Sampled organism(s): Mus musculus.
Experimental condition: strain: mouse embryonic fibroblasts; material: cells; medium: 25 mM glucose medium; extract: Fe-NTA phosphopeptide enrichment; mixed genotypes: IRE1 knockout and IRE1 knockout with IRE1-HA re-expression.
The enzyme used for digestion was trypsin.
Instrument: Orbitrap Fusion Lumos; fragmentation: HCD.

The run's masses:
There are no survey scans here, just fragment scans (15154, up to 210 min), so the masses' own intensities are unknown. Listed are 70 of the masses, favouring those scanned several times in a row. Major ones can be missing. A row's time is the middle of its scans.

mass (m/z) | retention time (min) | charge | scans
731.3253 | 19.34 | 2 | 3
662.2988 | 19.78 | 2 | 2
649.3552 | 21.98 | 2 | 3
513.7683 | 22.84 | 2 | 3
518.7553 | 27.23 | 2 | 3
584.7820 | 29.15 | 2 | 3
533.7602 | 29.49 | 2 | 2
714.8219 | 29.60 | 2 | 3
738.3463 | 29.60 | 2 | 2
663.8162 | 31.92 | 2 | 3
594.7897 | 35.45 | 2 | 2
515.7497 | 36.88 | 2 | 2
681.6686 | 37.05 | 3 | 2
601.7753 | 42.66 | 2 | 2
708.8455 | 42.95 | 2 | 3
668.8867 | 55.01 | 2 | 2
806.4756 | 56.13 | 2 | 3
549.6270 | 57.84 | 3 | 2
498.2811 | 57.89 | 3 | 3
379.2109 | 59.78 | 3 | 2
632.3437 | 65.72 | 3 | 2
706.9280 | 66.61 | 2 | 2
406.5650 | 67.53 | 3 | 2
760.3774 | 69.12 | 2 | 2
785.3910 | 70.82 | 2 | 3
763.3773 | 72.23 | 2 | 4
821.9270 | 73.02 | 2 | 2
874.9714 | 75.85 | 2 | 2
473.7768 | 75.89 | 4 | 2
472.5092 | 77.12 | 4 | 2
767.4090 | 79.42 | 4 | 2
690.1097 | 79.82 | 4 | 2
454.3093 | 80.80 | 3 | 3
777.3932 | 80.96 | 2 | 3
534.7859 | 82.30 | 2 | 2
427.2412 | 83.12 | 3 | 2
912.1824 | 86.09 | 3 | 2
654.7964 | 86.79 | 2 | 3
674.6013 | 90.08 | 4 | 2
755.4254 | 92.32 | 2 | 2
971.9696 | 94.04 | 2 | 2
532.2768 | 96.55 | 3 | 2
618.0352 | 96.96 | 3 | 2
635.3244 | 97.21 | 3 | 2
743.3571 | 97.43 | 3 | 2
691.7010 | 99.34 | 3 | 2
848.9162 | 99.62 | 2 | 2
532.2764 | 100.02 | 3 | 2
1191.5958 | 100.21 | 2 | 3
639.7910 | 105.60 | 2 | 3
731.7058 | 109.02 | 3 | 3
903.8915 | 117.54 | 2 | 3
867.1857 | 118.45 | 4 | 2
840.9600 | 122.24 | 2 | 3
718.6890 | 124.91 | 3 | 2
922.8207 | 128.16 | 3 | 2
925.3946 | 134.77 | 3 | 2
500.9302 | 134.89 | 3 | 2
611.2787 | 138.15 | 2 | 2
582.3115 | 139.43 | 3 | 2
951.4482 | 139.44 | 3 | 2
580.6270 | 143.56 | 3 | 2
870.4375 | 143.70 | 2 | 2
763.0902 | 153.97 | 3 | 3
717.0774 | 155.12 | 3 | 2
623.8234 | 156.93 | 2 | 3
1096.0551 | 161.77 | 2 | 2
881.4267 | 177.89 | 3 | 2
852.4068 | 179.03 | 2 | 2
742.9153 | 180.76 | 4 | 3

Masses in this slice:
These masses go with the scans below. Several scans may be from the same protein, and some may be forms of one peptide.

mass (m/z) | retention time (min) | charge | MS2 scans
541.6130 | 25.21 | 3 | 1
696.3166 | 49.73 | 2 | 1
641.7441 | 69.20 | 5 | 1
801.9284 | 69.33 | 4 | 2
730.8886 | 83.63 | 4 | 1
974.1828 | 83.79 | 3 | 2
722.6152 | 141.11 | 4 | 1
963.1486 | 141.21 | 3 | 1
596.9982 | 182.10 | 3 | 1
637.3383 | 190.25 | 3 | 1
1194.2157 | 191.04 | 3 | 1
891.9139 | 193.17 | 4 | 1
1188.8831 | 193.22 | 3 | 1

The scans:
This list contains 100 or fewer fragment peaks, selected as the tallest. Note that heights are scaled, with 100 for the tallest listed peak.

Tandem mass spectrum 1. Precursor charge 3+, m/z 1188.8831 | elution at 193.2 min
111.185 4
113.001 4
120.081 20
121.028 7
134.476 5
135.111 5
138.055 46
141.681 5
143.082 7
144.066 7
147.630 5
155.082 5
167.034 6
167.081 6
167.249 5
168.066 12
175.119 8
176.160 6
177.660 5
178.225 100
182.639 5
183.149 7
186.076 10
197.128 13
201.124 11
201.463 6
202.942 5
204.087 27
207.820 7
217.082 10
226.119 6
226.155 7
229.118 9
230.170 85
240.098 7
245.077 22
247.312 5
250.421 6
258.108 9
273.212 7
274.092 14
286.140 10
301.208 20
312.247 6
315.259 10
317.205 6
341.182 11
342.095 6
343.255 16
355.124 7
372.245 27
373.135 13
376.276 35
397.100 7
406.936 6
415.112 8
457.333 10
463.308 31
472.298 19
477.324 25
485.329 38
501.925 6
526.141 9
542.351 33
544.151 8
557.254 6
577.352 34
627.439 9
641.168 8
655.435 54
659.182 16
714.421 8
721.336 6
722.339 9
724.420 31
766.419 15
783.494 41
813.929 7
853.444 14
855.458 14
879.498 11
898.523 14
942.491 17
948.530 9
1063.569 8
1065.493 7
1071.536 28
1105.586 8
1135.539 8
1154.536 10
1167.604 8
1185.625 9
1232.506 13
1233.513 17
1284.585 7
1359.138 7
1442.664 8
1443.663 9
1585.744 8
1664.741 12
First choice: [TMT6plex]-AALGLQDS[Phospho]DDEDAAVDIDEQIESMFNSK[TMT6plex]
Match confidence: secure
Annotated peaks:
376.276,y1+
463.308,y2+
577.352,y3+
724.420,y4+
855.458,y5+
942.491,y6+
1071.536,y7+
1135.539,y18++
301.208,b1+
372.245,b2+
485.329,b3+
542.351,b4+
655.435,b5+
783.494,b6+
898.523,b7+
1167.604,y8-NH3+
273.212,a1+
457.333,a3+
627.439,a5+
258.108,int. DAA
286.140,int. AVD
355.124,int. DEQ-H2O
373.135,int. DEQ
120.081,Imm-F
230.170,intact tag

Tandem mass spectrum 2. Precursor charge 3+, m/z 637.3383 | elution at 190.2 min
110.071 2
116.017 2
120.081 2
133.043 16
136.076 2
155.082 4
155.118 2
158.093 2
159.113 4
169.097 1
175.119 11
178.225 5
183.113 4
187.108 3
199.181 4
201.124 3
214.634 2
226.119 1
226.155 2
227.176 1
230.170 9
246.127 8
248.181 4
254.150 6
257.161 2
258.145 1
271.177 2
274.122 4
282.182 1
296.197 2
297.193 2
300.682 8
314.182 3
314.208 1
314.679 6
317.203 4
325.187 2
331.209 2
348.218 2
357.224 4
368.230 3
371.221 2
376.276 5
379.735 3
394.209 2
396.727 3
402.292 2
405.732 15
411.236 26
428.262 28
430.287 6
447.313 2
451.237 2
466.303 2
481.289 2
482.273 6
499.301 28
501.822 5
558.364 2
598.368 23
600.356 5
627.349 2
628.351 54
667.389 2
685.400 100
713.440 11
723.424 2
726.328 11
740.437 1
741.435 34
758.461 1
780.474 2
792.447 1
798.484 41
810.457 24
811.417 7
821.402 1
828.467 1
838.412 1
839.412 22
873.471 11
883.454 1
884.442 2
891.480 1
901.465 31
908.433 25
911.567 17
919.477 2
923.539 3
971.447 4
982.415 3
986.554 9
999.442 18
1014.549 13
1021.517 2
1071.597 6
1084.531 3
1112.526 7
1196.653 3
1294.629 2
First choice: [TMT6plex]-SLS[Phospho]ELC[Carbamidomethyl]LISVAPGVR
Match confidence: secure
Annotated peaks:
175.119,y1+
331.209,y3+
428.262,y4+
214.634,y4++
499.301,y5+
598.368,y6+
685.400,y7+
798.484,y8+
911.567,y9+
1071.597,y10+
317.203,b1+
430.287,b2+
726.328,b4+
839.412,b5+
999.442,b6+
1112.526,b7+
158.093,y1-NH3+
257.161,y2-NH3+
314.182,y3-NH3+
411.236,y4-NH3+
482.273,y5-NH3+
667.389,y7-H2O+
780.474,y8-H2O+
628.351,b4-H3PO4+
741.435,b5-H3PO4+
821.402,b5-H2O+
901.465,b6-H3PO4+
1014.549,b7-H3PO4+
1294.629,b9-H2O+
402.292,a2+
811.417,a5+
971.447,a6+
1084.531,a7+
155.082,int. PG
159.113,int. SV-CO
169.097,int. AP
183.113,int. IS-H2O
187.108,int. SV
199.181,int. LI-CO
201.124,int. IS
226.119,int. APG
227.176,int. LI
246.127,int. LC[Carbamidomethyl]-CO
254.150,int. PGV
258.145,int. SVA
274.122,int. LC[Carbamidomethyl]
296.197,int. LIS-H2O
314.208,int. LIS
325.187,int. VAPG
133.043,Imm-C(cam)
230.170,intact tag

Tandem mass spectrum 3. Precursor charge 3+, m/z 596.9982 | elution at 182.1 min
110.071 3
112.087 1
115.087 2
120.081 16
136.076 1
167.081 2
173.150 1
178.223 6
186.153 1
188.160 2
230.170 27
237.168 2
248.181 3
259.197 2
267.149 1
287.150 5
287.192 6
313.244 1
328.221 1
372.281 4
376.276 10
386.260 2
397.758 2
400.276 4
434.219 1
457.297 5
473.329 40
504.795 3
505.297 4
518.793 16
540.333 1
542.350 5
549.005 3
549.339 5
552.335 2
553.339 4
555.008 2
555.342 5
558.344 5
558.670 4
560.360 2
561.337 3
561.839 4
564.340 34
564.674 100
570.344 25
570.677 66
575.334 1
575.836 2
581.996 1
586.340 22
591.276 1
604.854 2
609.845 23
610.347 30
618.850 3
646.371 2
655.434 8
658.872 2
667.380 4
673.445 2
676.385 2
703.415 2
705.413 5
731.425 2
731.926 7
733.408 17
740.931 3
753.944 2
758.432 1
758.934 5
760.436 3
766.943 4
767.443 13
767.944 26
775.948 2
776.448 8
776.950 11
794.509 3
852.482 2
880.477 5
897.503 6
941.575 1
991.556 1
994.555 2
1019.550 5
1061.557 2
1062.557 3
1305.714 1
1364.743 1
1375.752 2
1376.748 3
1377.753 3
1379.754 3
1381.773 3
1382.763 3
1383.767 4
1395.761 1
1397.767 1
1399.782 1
First choice: [TMT6plex]-GIGEFFRLS[Phospho]PK[TMT6plex]
Match confidence: secure
Annotated peaks:
376.276,y1+
473.329,y2+
237.168,y2++
287.192,b1+
400.276,b2+
457.297,b3+
586.340,b4+
733.408,b5+
880.477,b6+
518.793,b7++
575.334,b8++
542.350,y3-H3PO4+
655.434,y4-H3PO4+
328.221,y4-H3PO4++
553.339,y7-H3PO4++
646.371,y9-H3PO4++
1019.550,b7-NH3+
609.845,b9-H3PO4++
259.197,a1+
372.281,a2+
558.344,a4+
705.413,a5+
852.482,a6+
564.340,precursor-H3PO4+++
112.087,Imm-R-NH3
120.081,Imm-F
230.170,intact tag
610.347,b9-H3PO4++ iso1

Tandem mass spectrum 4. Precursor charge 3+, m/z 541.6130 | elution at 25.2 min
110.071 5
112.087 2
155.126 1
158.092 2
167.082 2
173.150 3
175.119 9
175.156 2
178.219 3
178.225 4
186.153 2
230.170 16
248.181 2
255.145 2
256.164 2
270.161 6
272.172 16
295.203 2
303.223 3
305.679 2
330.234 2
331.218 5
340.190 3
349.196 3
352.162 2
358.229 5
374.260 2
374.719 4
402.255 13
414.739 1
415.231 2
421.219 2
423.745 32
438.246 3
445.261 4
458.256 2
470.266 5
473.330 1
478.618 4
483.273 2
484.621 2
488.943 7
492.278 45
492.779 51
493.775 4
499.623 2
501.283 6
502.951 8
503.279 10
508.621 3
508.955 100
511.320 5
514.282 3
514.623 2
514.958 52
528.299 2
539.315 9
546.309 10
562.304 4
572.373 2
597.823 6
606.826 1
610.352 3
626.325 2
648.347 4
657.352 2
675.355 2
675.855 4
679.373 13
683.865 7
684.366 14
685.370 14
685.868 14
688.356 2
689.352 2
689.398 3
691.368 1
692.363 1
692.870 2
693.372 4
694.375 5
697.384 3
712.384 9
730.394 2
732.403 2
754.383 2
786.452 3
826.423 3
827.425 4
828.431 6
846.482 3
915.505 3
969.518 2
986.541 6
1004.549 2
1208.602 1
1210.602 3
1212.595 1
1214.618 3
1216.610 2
First choice: [TMT6plex]-TAHAS[Phospho]PC[Carbamidomethyl]K[TMT6plex]GR
Match confidence: secure
Annotated peaks:
175.119,y1+
295.203,y3++
846.482,y5+
423.745,y5++
331.218,b1+
402.255,b2+
539.315,b3+
270.161,b3++
610.352,b4+
305.679,b4++
158.092,y1-NH3+
572.373,y3-NH3+
732.403,y4-NH3+
415.231,y5-NH3++
915.505,y6-H3PO4+
458.256,y6-H3PO4++
986.541,y7-H3PO4+
493.775,y7-H3PO4++
562.304,y8-H3PO4++
597.823,y9-H3PO4++
679.373,b5-H3PO4+
340.190,b5-H3PO4++
303.223,a1+
374.260,a2+
511.320,a3+
508.955,precursor-H3PO4+++
110.071,Imm-H
112.087,Imm-R-NH3
230.170,intact tag

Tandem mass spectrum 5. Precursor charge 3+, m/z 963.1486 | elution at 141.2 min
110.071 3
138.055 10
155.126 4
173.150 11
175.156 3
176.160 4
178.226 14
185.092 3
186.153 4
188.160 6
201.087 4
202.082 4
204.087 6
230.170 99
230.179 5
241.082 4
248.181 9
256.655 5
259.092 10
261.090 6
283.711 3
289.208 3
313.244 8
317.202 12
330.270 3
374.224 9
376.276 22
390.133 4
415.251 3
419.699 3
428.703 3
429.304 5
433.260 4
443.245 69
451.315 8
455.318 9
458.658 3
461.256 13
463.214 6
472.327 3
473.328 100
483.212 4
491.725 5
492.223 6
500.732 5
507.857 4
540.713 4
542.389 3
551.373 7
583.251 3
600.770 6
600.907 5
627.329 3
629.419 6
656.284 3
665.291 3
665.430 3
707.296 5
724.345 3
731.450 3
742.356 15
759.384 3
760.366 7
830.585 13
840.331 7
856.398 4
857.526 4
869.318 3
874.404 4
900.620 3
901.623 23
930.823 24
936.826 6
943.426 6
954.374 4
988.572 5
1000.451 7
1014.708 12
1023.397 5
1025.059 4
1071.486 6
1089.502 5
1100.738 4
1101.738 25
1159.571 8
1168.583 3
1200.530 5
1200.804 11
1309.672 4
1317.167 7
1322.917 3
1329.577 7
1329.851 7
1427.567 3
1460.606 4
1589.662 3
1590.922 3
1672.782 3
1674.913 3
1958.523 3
First choice: [TMT6plex]-SGS[Phospho]PSDNSGAEEMEVSLAK[TMT6plex]PK[TMT6plex]
Match confidence: uncertain
Other candidates: [TMT6plex]-SGSPS[Phospho]DNSGAEEMEVSLAK[TMT6plex]PK[TMT6plex] [uncertain]
Positional isomers that this scan does not fully resolve.
Annotated peaks under the best match:
376.276,y1+
473.328,y2+
830.585,y3+
901.623,y4+
451.315,y4++
1014.708,y5+
507.857,y5++
1101.738,y6+
551.373,y6++
1200.804,y7+
600.907,y7++
1329.851,y8+
665.430,y8++
317.202,b1+
374.224,b2+
840.331,b6+
954.374,b7+
455.318,y2-H2O+
443.245,b3-H3PO4+
627.329,b5-H3PO4+
707.296,b5-H2O+
742.356,b6-H3PO4+
856.398,b7-H3PO4+
943.426,b8-H3PO4+
1023.397,b8-H2O+
1000.451,b9-H3PO4+
1071.486,b10-H3PO4+
1200.530,b11-H3PO4+
1329.577,b12-H3PO4+
1460.606,b13-H3PO4+
1589.662,b14-H3PO4+
289.208,a1+
185.092,int. PS
201.087,int. AE
202.082,int. NS
241.082,int. EE-H2O
259.092,int. EE
261.090,int. EM
390.133,int. EEM
429.304,int. AK[TMT6plex]
542.389,int. LAK[TMT6plex]
629.419,int. SLAK[TMT6plex]
230.170,intact tag

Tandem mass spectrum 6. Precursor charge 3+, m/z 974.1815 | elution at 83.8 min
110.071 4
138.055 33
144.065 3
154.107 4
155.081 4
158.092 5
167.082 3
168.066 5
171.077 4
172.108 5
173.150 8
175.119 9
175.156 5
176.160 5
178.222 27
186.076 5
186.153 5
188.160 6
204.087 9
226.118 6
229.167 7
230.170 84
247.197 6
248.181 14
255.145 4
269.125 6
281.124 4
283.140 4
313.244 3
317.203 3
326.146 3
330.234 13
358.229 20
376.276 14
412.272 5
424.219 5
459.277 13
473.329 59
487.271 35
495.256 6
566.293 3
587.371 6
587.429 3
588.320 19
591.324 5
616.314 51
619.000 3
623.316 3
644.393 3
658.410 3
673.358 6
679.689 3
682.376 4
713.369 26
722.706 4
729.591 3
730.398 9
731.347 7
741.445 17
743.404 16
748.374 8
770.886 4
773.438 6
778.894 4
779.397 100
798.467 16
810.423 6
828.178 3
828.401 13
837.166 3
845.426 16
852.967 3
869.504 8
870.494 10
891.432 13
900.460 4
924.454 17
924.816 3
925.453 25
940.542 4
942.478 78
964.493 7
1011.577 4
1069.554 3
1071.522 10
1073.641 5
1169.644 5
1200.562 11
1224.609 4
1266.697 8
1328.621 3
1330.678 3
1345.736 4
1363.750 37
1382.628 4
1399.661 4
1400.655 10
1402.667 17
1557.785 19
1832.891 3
First choice: [TMT6plex]-QEEPPPGPQRPDPPASAAAGPGNPK[TMT6plex]
Match confidence: secure
Annotated peaks:
376.276,y1+
473.329,y2+
587.371,y3+
644.393,y4+
741.445,y5+
798.467,y6+
869.504,y7+
940.542,y8+
1011.577,y9+
1169.644,y11+
1266.697,y12+
1363.750,y13+
682.376,y13++
358.229,b1+
487.271,b2+
616.314,b3+
713.369,b4+
810.423,b5+
964.493,b7+
673.358,b10++
1557.785,b12+
779.397,b12++
1224.609,b23++
1345.736,y13-H2O+
770.886,b12-NH3++
330.234,a1+
459.277,a2+
588.320,a3+
155.081,int. PG
226.118,int. PQ
269.125,int. PGN
283.140,int. GPQ
326.146,int. GPGN
424.219,int. PPASA
495.256,int. PPASAA
230.170,intact tag

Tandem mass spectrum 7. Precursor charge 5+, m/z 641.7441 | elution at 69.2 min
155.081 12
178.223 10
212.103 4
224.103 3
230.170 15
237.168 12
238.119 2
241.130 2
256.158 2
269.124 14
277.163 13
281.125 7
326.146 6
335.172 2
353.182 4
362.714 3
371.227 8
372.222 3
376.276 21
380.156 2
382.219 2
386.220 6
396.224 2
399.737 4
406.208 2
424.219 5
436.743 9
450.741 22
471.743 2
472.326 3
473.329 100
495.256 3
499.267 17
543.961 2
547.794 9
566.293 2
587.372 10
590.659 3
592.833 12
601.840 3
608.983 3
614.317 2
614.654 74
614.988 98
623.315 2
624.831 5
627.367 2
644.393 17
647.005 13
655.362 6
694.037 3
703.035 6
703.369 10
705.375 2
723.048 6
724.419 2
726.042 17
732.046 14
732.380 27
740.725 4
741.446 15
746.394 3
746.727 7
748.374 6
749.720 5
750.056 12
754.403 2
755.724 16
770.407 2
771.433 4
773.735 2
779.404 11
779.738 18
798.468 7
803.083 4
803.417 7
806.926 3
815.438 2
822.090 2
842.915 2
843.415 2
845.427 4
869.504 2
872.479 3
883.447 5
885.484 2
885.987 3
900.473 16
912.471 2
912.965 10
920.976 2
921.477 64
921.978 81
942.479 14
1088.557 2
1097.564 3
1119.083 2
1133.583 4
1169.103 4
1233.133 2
Relative to scan 6, this peptide measures about 284.16 Da heavier. Shared peaks include scan 6's y1+, y2+, y3+, y4+, y5+, y6+ and y7+. Moved by the same mass, divided by the ion's charge: that scan's b2+ to 771.433 (b4+ here), b3+ to 900.473 (b5+ here), b10++ to 815.438 (b12++ here), b12++ to 921.477 (b14++ here).
First choice: [TMT6plex]-QRQEEPPPGPQRPDPPASAAAGPGNPK[TMT6plex]
Match confidence: secure
Annotated peaks:
376.276,y1+
473.329,y2+
237.168,y2++
587.372,y3+
644.393,y4+
741.446,y5+
371.227,y5++
798.468,y6+
399.737,y6++
869.504,y7+
771.433,b4+
386.220,b4++
900.473,b5+
450.741,b5++
499.267,b6++
547.794,b7++
624.831,b9++
815.438,b12++
543.961,b12+++
921.477,b14++
614.654,b14+++
647.005,b15+++
703.035,b17+++
1097.564,b18++
732.046,b18+++
755.724,b19+++
779.404,b20+++
803.083,b21+++
822.090,b22+++
627.367,y4-NH3+
724.419,y5-NH3+
362.714,y5-NH3++
754.403,b4-NH3+
883.447,b5-NH3+
806.926,b12-NH3++
912.471,b14-H2O++
912.965,b14-NH3++
1088.557,b18-H2O++
872.479,a5+
155.081,int. PG
212.103,int. NP
269.124,int. PGN
326.146,int. GPGN
353.182,int. PPAS
382.219,int. PQR
424.219,int. PPASA
495.256,int. PPASAA
230.170,intact tag
614.988,b14+++ iso1
703.369,b17+++ iso1
732.380,b18+++ iso1
779.738,b20+++ iso1
803.417,b21+++ iso1
921.978,b14++ iso1

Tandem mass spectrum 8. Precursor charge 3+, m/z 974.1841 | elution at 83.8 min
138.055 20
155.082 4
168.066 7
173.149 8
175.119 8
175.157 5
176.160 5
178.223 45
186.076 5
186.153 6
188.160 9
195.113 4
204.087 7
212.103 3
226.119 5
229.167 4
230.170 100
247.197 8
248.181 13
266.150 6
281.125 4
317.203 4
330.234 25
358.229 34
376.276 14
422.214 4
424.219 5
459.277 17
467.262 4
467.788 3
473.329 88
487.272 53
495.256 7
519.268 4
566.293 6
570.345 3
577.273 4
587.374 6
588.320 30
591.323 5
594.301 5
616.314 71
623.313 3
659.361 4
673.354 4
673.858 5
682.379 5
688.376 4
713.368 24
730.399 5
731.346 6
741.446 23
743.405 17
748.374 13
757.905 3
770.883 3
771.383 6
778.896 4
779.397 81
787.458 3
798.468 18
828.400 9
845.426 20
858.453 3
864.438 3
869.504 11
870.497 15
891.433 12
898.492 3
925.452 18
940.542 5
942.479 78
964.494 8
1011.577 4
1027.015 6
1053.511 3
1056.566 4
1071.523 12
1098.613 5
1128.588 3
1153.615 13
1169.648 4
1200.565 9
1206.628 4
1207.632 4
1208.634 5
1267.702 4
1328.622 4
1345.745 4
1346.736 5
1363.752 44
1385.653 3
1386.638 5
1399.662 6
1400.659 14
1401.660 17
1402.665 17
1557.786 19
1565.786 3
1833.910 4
The same precursor as scan 6 and at about the same time. Shared peaks include that scan's y5+, y6+, y7+, y8+, y9+, y11+, y13+ and y13++.
First choice: [TMT6plex]-QEEPPPGPQRPDPPASAAAGPGNPK[TMT6plex]
Match confidence: secure
Annotated peaks:
376.276,y1+
473.329,y2+
587.374,y3+
741.446,y5+
798.468,y6+
869.504,y7+
940.542,y8+
1011.577,y9+
1098.613,y10+
1169.648,y11+
1363.752,y13+
682.379,y13++
358.229,b1+
487.272,b2+
616.314,b3+
713.368,b4+
964.494,b7+
673.354,b10++
1557.786,b12+
779.397,b12++
570.345,y3-NH3+
1345.745,y13-H2O+
1346.736,y13-NH3+
1208.634,y23-H2O++
770.883,b12-NH3++
330.234,a1+
459.277,a2+
588.320,a3+
155.082,int. PG
195.113,int. PP
212.103,int. NP
226.119,int. PQ
266.150,int. PPA
424.219,int. PPASA
495.256,int. PPASAA
594.301,int. PQRPD
230.170,intact tag
673.858,b10++ iso1

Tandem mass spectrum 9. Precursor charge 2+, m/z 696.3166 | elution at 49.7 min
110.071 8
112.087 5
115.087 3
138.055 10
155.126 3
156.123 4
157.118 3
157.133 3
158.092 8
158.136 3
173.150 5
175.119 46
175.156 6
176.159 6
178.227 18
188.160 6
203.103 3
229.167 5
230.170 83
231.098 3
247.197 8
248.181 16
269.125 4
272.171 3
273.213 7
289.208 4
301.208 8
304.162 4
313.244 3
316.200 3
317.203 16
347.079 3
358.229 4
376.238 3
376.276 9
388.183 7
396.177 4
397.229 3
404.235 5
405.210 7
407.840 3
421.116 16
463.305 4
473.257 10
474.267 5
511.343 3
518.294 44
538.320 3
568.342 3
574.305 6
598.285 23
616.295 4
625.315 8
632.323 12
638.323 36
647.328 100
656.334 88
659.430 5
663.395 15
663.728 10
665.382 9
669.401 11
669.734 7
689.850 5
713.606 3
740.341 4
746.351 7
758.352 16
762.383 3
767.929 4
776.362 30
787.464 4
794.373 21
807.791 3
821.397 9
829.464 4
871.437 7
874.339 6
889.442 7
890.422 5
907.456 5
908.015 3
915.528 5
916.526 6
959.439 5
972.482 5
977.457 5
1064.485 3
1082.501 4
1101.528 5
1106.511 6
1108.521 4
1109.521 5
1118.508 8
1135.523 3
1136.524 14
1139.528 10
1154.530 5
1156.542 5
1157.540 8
First choice: [TMT6plex]-SSS[Phospho]TSDITER
Match confidence: probable
Annotated peaks:
175.119,y1+
304.162,y2+
405.210,y3+
518.294,y4+
821.397,y7+
317.203,b1+
404.235,b2+
874.339,b6+
158.092,y1-NH3+
388.183,y3-NH3+
616.295,y5-NH3+
890.422,y8-H3PO4+
977.457,y9-H3PO4+
473.257,b3-H3PO4+
574.305,b4-H3PO4+
776.362,b6-H3PO4+
889.442,b7-H3PO4+
289.208,a1+
376.238,a2+
647.328,precursor-H3PO4++
112.087,Imm-R-NH3
230.170,intact tag

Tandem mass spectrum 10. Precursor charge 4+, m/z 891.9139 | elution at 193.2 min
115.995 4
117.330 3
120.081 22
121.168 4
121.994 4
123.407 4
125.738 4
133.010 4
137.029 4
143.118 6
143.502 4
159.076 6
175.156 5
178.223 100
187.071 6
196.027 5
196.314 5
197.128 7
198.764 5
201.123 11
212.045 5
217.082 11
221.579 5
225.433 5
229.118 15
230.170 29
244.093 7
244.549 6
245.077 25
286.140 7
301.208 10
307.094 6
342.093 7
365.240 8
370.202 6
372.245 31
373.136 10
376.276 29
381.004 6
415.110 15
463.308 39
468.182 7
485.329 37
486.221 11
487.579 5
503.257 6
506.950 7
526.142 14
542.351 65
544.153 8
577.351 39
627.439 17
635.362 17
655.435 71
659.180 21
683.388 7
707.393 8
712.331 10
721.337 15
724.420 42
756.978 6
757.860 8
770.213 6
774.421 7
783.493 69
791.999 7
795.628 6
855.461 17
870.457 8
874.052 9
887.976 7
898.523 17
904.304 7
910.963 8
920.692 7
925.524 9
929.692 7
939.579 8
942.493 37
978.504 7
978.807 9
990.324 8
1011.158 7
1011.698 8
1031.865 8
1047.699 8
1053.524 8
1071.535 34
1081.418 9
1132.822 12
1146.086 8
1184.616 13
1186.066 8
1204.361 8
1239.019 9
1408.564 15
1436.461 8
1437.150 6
The same neutral mass as scan 1, at another charge and at about the same time. Shared peaks include that scan's b7+, y1+, y2+, y3+, y4+, y5+, y6+ and y7+.
First choice: [TMT6plex]-AALGLQDS[Phospho]DDEDAAVDIDEQIESMFNSK[TMT6plex]
Match confidence: secure
Annotated peaks:
376.276,y1+
463.308,y2+
577.351,y3+
724.420,y4+
855.461,y5+
942.493,y6+
1071.535,y7+
1184.616,y8+
301.208,b1+
372.245,b2+
485.329,b3+
542.351,b4+
655.435,b5+
783.493,b6+
898.523,b7+
707.393,y4-NH3+
1053.524,y7-H2O+
627.439,a5+
159.076,int. DA-CO
187.071,int. DA
201.123,int. DI-CO
217.082,int. ES
229.118,int. DI
244.093,int. QD
245.077,int. DE
286.140,int. AVD
373.136,int. DEQ
486.221,int. IDEQ
120.081,Imm-F
230.170,intact tag

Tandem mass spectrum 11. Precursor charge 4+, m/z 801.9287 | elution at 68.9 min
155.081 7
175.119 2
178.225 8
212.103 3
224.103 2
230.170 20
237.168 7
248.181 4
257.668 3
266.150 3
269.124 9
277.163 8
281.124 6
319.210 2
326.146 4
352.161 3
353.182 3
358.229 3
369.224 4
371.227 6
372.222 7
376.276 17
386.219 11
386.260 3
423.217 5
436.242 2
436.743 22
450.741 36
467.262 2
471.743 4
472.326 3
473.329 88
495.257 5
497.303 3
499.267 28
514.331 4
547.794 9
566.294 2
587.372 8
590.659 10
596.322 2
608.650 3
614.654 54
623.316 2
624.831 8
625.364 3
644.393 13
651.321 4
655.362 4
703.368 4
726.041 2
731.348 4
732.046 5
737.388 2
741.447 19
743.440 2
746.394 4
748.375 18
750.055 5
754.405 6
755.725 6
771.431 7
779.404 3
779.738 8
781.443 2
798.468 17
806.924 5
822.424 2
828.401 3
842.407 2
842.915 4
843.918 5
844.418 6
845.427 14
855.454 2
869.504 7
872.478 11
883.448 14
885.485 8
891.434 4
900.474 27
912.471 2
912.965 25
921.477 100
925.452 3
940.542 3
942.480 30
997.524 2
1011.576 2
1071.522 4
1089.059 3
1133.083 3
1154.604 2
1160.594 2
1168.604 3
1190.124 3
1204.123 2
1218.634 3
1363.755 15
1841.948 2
Same neutral mass as scan 7, at another charge and at about the same time. Shared peaks include scan 7's y2+, y2++, y3+, y4+, y5+, y5++, y6+ and y7+.
First choice: [TMT6plex]-QRQEEPPPGPQRPDPPASAAAGPGNPK[TMT6plex]
Match confidence: secure
Annotated peaks:
376.276,y1+
473.329,y2+
237.168,y2++
587.372,y3+
644.393,y4+
741.447,y5+
371.227,y5++
798.468,y6+
869.504,y7+
940.542,y8+
1011.576,y9+
1363.755,y13+
358.229,b1+
514.331,b2+
257.668,b2++
771.431,b4+
386.219,b4++
900.474,b5+
450.741,b5++
997.524,b6+
499.267,b6++
547.794,b7++
596.322,b8++
624.831,b9++
737.388,b11++
1841.948,b14+
921.477,b14++
614.654,b14+++
732.046,b18+++
1133.083,b19++
755.725,b19+++
1168.604,b20++
779.404,b20+++
1204.123,b21++
781.443,y6-NH3+
497.303,b2-NH3+
625.364,b3-NH3+
754.405,b4-NH3+
883.448,b5-NH3+
806.924,b12-NH3++
855.454,b13-NH3++
912.471,b14-H2O++
912.965,b14-NH3++
1089.059,b18-NH3++
743.440,a4+
872.478,a5+
155.081,int. PG
212.103,int. NP
266.150,int. PPA
269.124,int. PGN
326.146,int. GPGN
353.182,int. PPAS
495.257,int. PPASAA
230.170,intact tag

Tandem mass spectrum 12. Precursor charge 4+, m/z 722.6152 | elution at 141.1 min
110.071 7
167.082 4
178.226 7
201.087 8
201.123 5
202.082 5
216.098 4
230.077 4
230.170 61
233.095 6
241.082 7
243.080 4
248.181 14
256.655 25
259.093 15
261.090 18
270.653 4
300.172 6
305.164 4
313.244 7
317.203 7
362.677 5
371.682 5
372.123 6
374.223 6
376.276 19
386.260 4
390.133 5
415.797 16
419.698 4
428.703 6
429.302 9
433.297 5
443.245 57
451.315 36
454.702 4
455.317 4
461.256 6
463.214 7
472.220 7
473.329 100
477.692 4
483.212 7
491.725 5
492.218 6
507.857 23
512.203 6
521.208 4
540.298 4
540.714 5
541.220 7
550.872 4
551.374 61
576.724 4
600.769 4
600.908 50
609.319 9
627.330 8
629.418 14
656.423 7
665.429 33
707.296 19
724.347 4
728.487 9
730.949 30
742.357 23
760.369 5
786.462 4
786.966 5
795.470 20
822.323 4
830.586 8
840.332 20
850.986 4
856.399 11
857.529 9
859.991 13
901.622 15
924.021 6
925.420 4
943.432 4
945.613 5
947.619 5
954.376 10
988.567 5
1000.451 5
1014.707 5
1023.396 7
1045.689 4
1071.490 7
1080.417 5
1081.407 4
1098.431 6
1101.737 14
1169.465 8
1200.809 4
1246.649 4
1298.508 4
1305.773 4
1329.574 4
First choice: [TMT6plex]-SGS[Phospho]PSDNSGAEEMEVSLAK[TMT6plex]PK[TMT6plex]
Match confidence: secure
Annotated peaks:
376.276,y1+
473.329,y2+
830.586,y3+
415.797,y3++
901.622,y4+
451.315,y4++
1014.707,y5+
507.857,y5++
1101.737,y6+
551.374,y6++
1200.809,y7+
600.908,y7++
665.429,y8++
730.949,y9++
795.470,y10++
859.991,y11++
924.021,y13++
317.203,b1+
374.223,b2+
541.220,b3+
840.332,b6+
954.376,b7+
1098.431,b9+
1169.465,b10+
1298.508,b11+
455.317,y2-H2O+
656.423,y8-H2O++
786.462,y10-H2O++
850.986,y11-H2O++
443.245,b3-H3PO4+
540.298,b4-H3PO4+
627.330,b5-H3PO4+
707.296,b5-H2O+
742.357,b6-H3PO4+
822.323,b6-H2O+
856.399,b7-H3PO4+
943.432,b8-H3PO4+
1023.396,b8-H2O+
1000.451,b9-H3PO4+
1080.417,b9-H2O+
1081.407,b9-NH3+
1071.490,b10-H3PO4+
1329.574,b12-H3PO4+
201.087,int. AE
201.123,int. SL
202.082,int. NS
216.098,int. SGA
230.077,int. DN
233.095,int. EM-CO
241.082,int. EE-H2O
243.080,int. EM-H2O
259.093,int. EE
261.090,int. EM
372.123,int. EEM-H2O
390.133,int. EEM
429.302,int. AK[TMT6plex]
629.418,int. SLAK[TMT6plex]
230.170,intact tag
786.966,y10-H2O++ iso1

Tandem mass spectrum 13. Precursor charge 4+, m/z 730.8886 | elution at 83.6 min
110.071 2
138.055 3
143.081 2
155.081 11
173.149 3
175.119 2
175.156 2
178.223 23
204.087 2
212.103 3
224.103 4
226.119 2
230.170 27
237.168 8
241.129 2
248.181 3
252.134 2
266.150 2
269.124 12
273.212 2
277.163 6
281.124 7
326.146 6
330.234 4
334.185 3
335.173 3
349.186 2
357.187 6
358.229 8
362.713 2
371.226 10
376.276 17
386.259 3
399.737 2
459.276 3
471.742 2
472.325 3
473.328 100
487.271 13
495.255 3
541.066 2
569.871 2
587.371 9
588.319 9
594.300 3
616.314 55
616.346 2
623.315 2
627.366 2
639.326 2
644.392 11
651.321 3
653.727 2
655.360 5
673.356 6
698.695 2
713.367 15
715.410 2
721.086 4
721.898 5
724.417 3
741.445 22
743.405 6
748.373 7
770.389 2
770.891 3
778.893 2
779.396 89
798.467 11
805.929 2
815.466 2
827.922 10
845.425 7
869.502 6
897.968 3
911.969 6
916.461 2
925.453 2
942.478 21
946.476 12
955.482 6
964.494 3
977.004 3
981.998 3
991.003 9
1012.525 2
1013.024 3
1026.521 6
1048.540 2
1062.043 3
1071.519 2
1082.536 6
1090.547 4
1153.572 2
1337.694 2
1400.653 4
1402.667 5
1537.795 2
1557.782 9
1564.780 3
Same neutral mass as scan 6, at another charge and at about the same time. Recurring here: that scan's b12++, y1+, y2+, y3+, y4+, y5+, y6+ and y7+.
First choice: [TMT6plex]-QEEPPPGPQRPDPPASAAAGPGNPK[TMT6plex]
Match confidence: secure
Annotated peaks:
376.276,y1+
473.328,y2+
237.168,y2++
587.371,y3+
644.392,y4+
741.445,y5+
371.226,y5++
798.467,y6+
399.737,y6++
869.502,y7+
358.229,b1+
487.271,b2+
616.314,b3+
713.367,b4+
964.494,b7+
673.356,b10++
1557.782,b12+
779.396,b12++
827.922,b13++
911.969,b15++
955.482,b16++
991.003,b17++
1026.521,b18++
1062.043,b19++
1090.547,b20++
627.366,y4-NH3+
724.417,y5-NH3+
362.713,y5-NH3++
946.476,b7-H2O+
770.389,b12-H2O++
770.891,b12-NH3++
981.998,b17-H2O++
330.234,a1+
459.276,a2+
588.319,a3+
143.081,int. AA
155.081,int. PG
212.103,int. NP
226.119,int. PQ
252.134,int. PPG
266.150,int. PPA
269.124,int. PGN
326.146,int. GPGN
349.186,int. PPPG
495.255,int. PPASAA
594.300,int. PQRPD
230.170,intact tag

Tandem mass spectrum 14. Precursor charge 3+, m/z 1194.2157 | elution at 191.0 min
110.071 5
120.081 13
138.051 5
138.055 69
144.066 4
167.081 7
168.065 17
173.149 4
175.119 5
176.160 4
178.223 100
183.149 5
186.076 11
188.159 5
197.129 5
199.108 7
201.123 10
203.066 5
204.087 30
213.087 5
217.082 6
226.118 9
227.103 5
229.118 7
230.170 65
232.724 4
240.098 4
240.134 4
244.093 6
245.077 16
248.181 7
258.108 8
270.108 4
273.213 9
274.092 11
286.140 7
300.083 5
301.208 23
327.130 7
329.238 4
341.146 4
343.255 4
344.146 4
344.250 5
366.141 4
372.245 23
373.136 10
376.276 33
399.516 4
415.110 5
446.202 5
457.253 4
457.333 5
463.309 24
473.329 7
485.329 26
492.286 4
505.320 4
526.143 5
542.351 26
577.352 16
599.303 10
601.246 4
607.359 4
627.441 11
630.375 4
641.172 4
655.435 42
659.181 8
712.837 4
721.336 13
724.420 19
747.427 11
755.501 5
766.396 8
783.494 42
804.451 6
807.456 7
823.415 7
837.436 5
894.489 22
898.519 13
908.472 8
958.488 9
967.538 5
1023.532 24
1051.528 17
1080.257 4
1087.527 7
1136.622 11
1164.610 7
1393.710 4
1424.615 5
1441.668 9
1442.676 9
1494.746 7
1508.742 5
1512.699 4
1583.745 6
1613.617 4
Against scan 1, this peptide measures about 16.00 Da heavier. The peaks in common include scan 1's b4+, b5+, b6+, b7+, y1+, y2+, y3+ and y4+. Shifted by that mass: scan 1's y6+ to 958.488, y7+ to 1087.527.
First choice: [TMT6plex]-AALGLQDS[Phospho]DDEDAAVDIDEQIESM[Oxidation]FNSK[TMT6plex]
Match confidence: secure
Annotated peaks:
376.276,y1+
463.309,y2+
577.352,y3+
724.420,y4+
958.488,y6+
1087.527,y7+
301.208,b1+
372.245,b2+
485.329,b3+
542.351,b4+
655.435,b5+
783.494,b6+
898.519,b7+
1424.615,b11+
807.456,y5-CH4SO+
894.489,y6-CH4SO+
1023.532,y7-CH4SO+
1136.622,y8-CH4SO+
1393.710,y10-CH4SO+
1508.742,y11-CH4SO+
967.538,b8-H3PO4+
1441.668,b12-H3PO4+
1512.699,b13-H3PO4+
1583.745,b14-H3PO4+
273.213,a1+
344.250,a2+
457.333,a3+
627.441,a5+
755.501,a6+
258.108,int. DAA
286.140,int. AVD
344.146,int. DID
373.136,int. DEQ
120.081,Imm-F
230.170,intact tag
1442.676,b12-H3PO4+ iso1

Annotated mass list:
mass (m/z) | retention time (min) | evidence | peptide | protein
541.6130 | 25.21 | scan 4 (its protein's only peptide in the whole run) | [TMT6plex]-TAHAS[Phospho]PC[Carbamidomethyl]K[TMT6plex]GR | Rai1 (rests on one peptide)
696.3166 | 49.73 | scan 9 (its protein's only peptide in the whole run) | [TMT6plex]-SSS[Phospho]TSDITER | Ralgapa2 (rests on one peptide)
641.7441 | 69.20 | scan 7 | [TMT6plex]-QRQEEPPPGPQRPDPPASAAAGPGNPK[TMT6plex] | Trir
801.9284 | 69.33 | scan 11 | [TMT6plex]-QRQEEPPPGPQRPDPPASAAAGPGNPK[TMT6plex] | Trir
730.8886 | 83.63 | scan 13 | [TMT6plex]-QEEPPPGPQRPDPPASAAAGPGNPK[TMT6plex] | Trir
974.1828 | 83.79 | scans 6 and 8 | [TMT6plex]-QEEPPPGPQRPDPPASAAAGPGNPK[TMT6plex] | Trir
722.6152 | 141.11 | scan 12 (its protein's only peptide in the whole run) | [TMT6plex]-SGS[Phospho]PSDNSGAEEMEVSLAK[TMT6plex]PK[TMT6plex] | Akt1 (rests on one peptide)
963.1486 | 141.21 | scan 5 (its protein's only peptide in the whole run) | [TMT6plex]-SGS[Phospho]PSDNSGAEEMEVSLAK[TMT6plex]PK[TMT6plex] (site uncertain) | Akt1 (rests on one peptide)
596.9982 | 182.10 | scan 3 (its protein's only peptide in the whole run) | [TMT6plex]-GIGEFFRLS[Phospho]PK[TMT6plex] | Pclaf (rests on one peptide)
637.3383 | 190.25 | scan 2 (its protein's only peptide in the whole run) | [TMT6plex]-SLS[Phospho]ELC[Carbamidomethyl]LISVAPGVR | Plekhg5 (rests on one peptide)
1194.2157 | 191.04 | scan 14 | [TMT6plex]-AALGLQDS[Phospho]DDEDAAVDIDEQIESM[Oxidation]FNSK[TMT6plex] | Ddx46
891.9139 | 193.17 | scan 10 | [TMT6plex]-AALGLQDS[Phospho]DDEDAAVDIDEQIESMFNSK[TMT6plex] | Ddx46
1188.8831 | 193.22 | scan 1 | [TMT6plex]-AALGLQDS[Phospho]DDEDAAVDIDEQIESMFNSK[TMT6plex] | Ddx46

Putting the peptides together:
- Scans 6, 7, 8, 11 and 13: 2 peptides of Telomerase RNA component interacting RNase (Trir, Q9D735). These scans cover residues 75-101 of its 173 residues.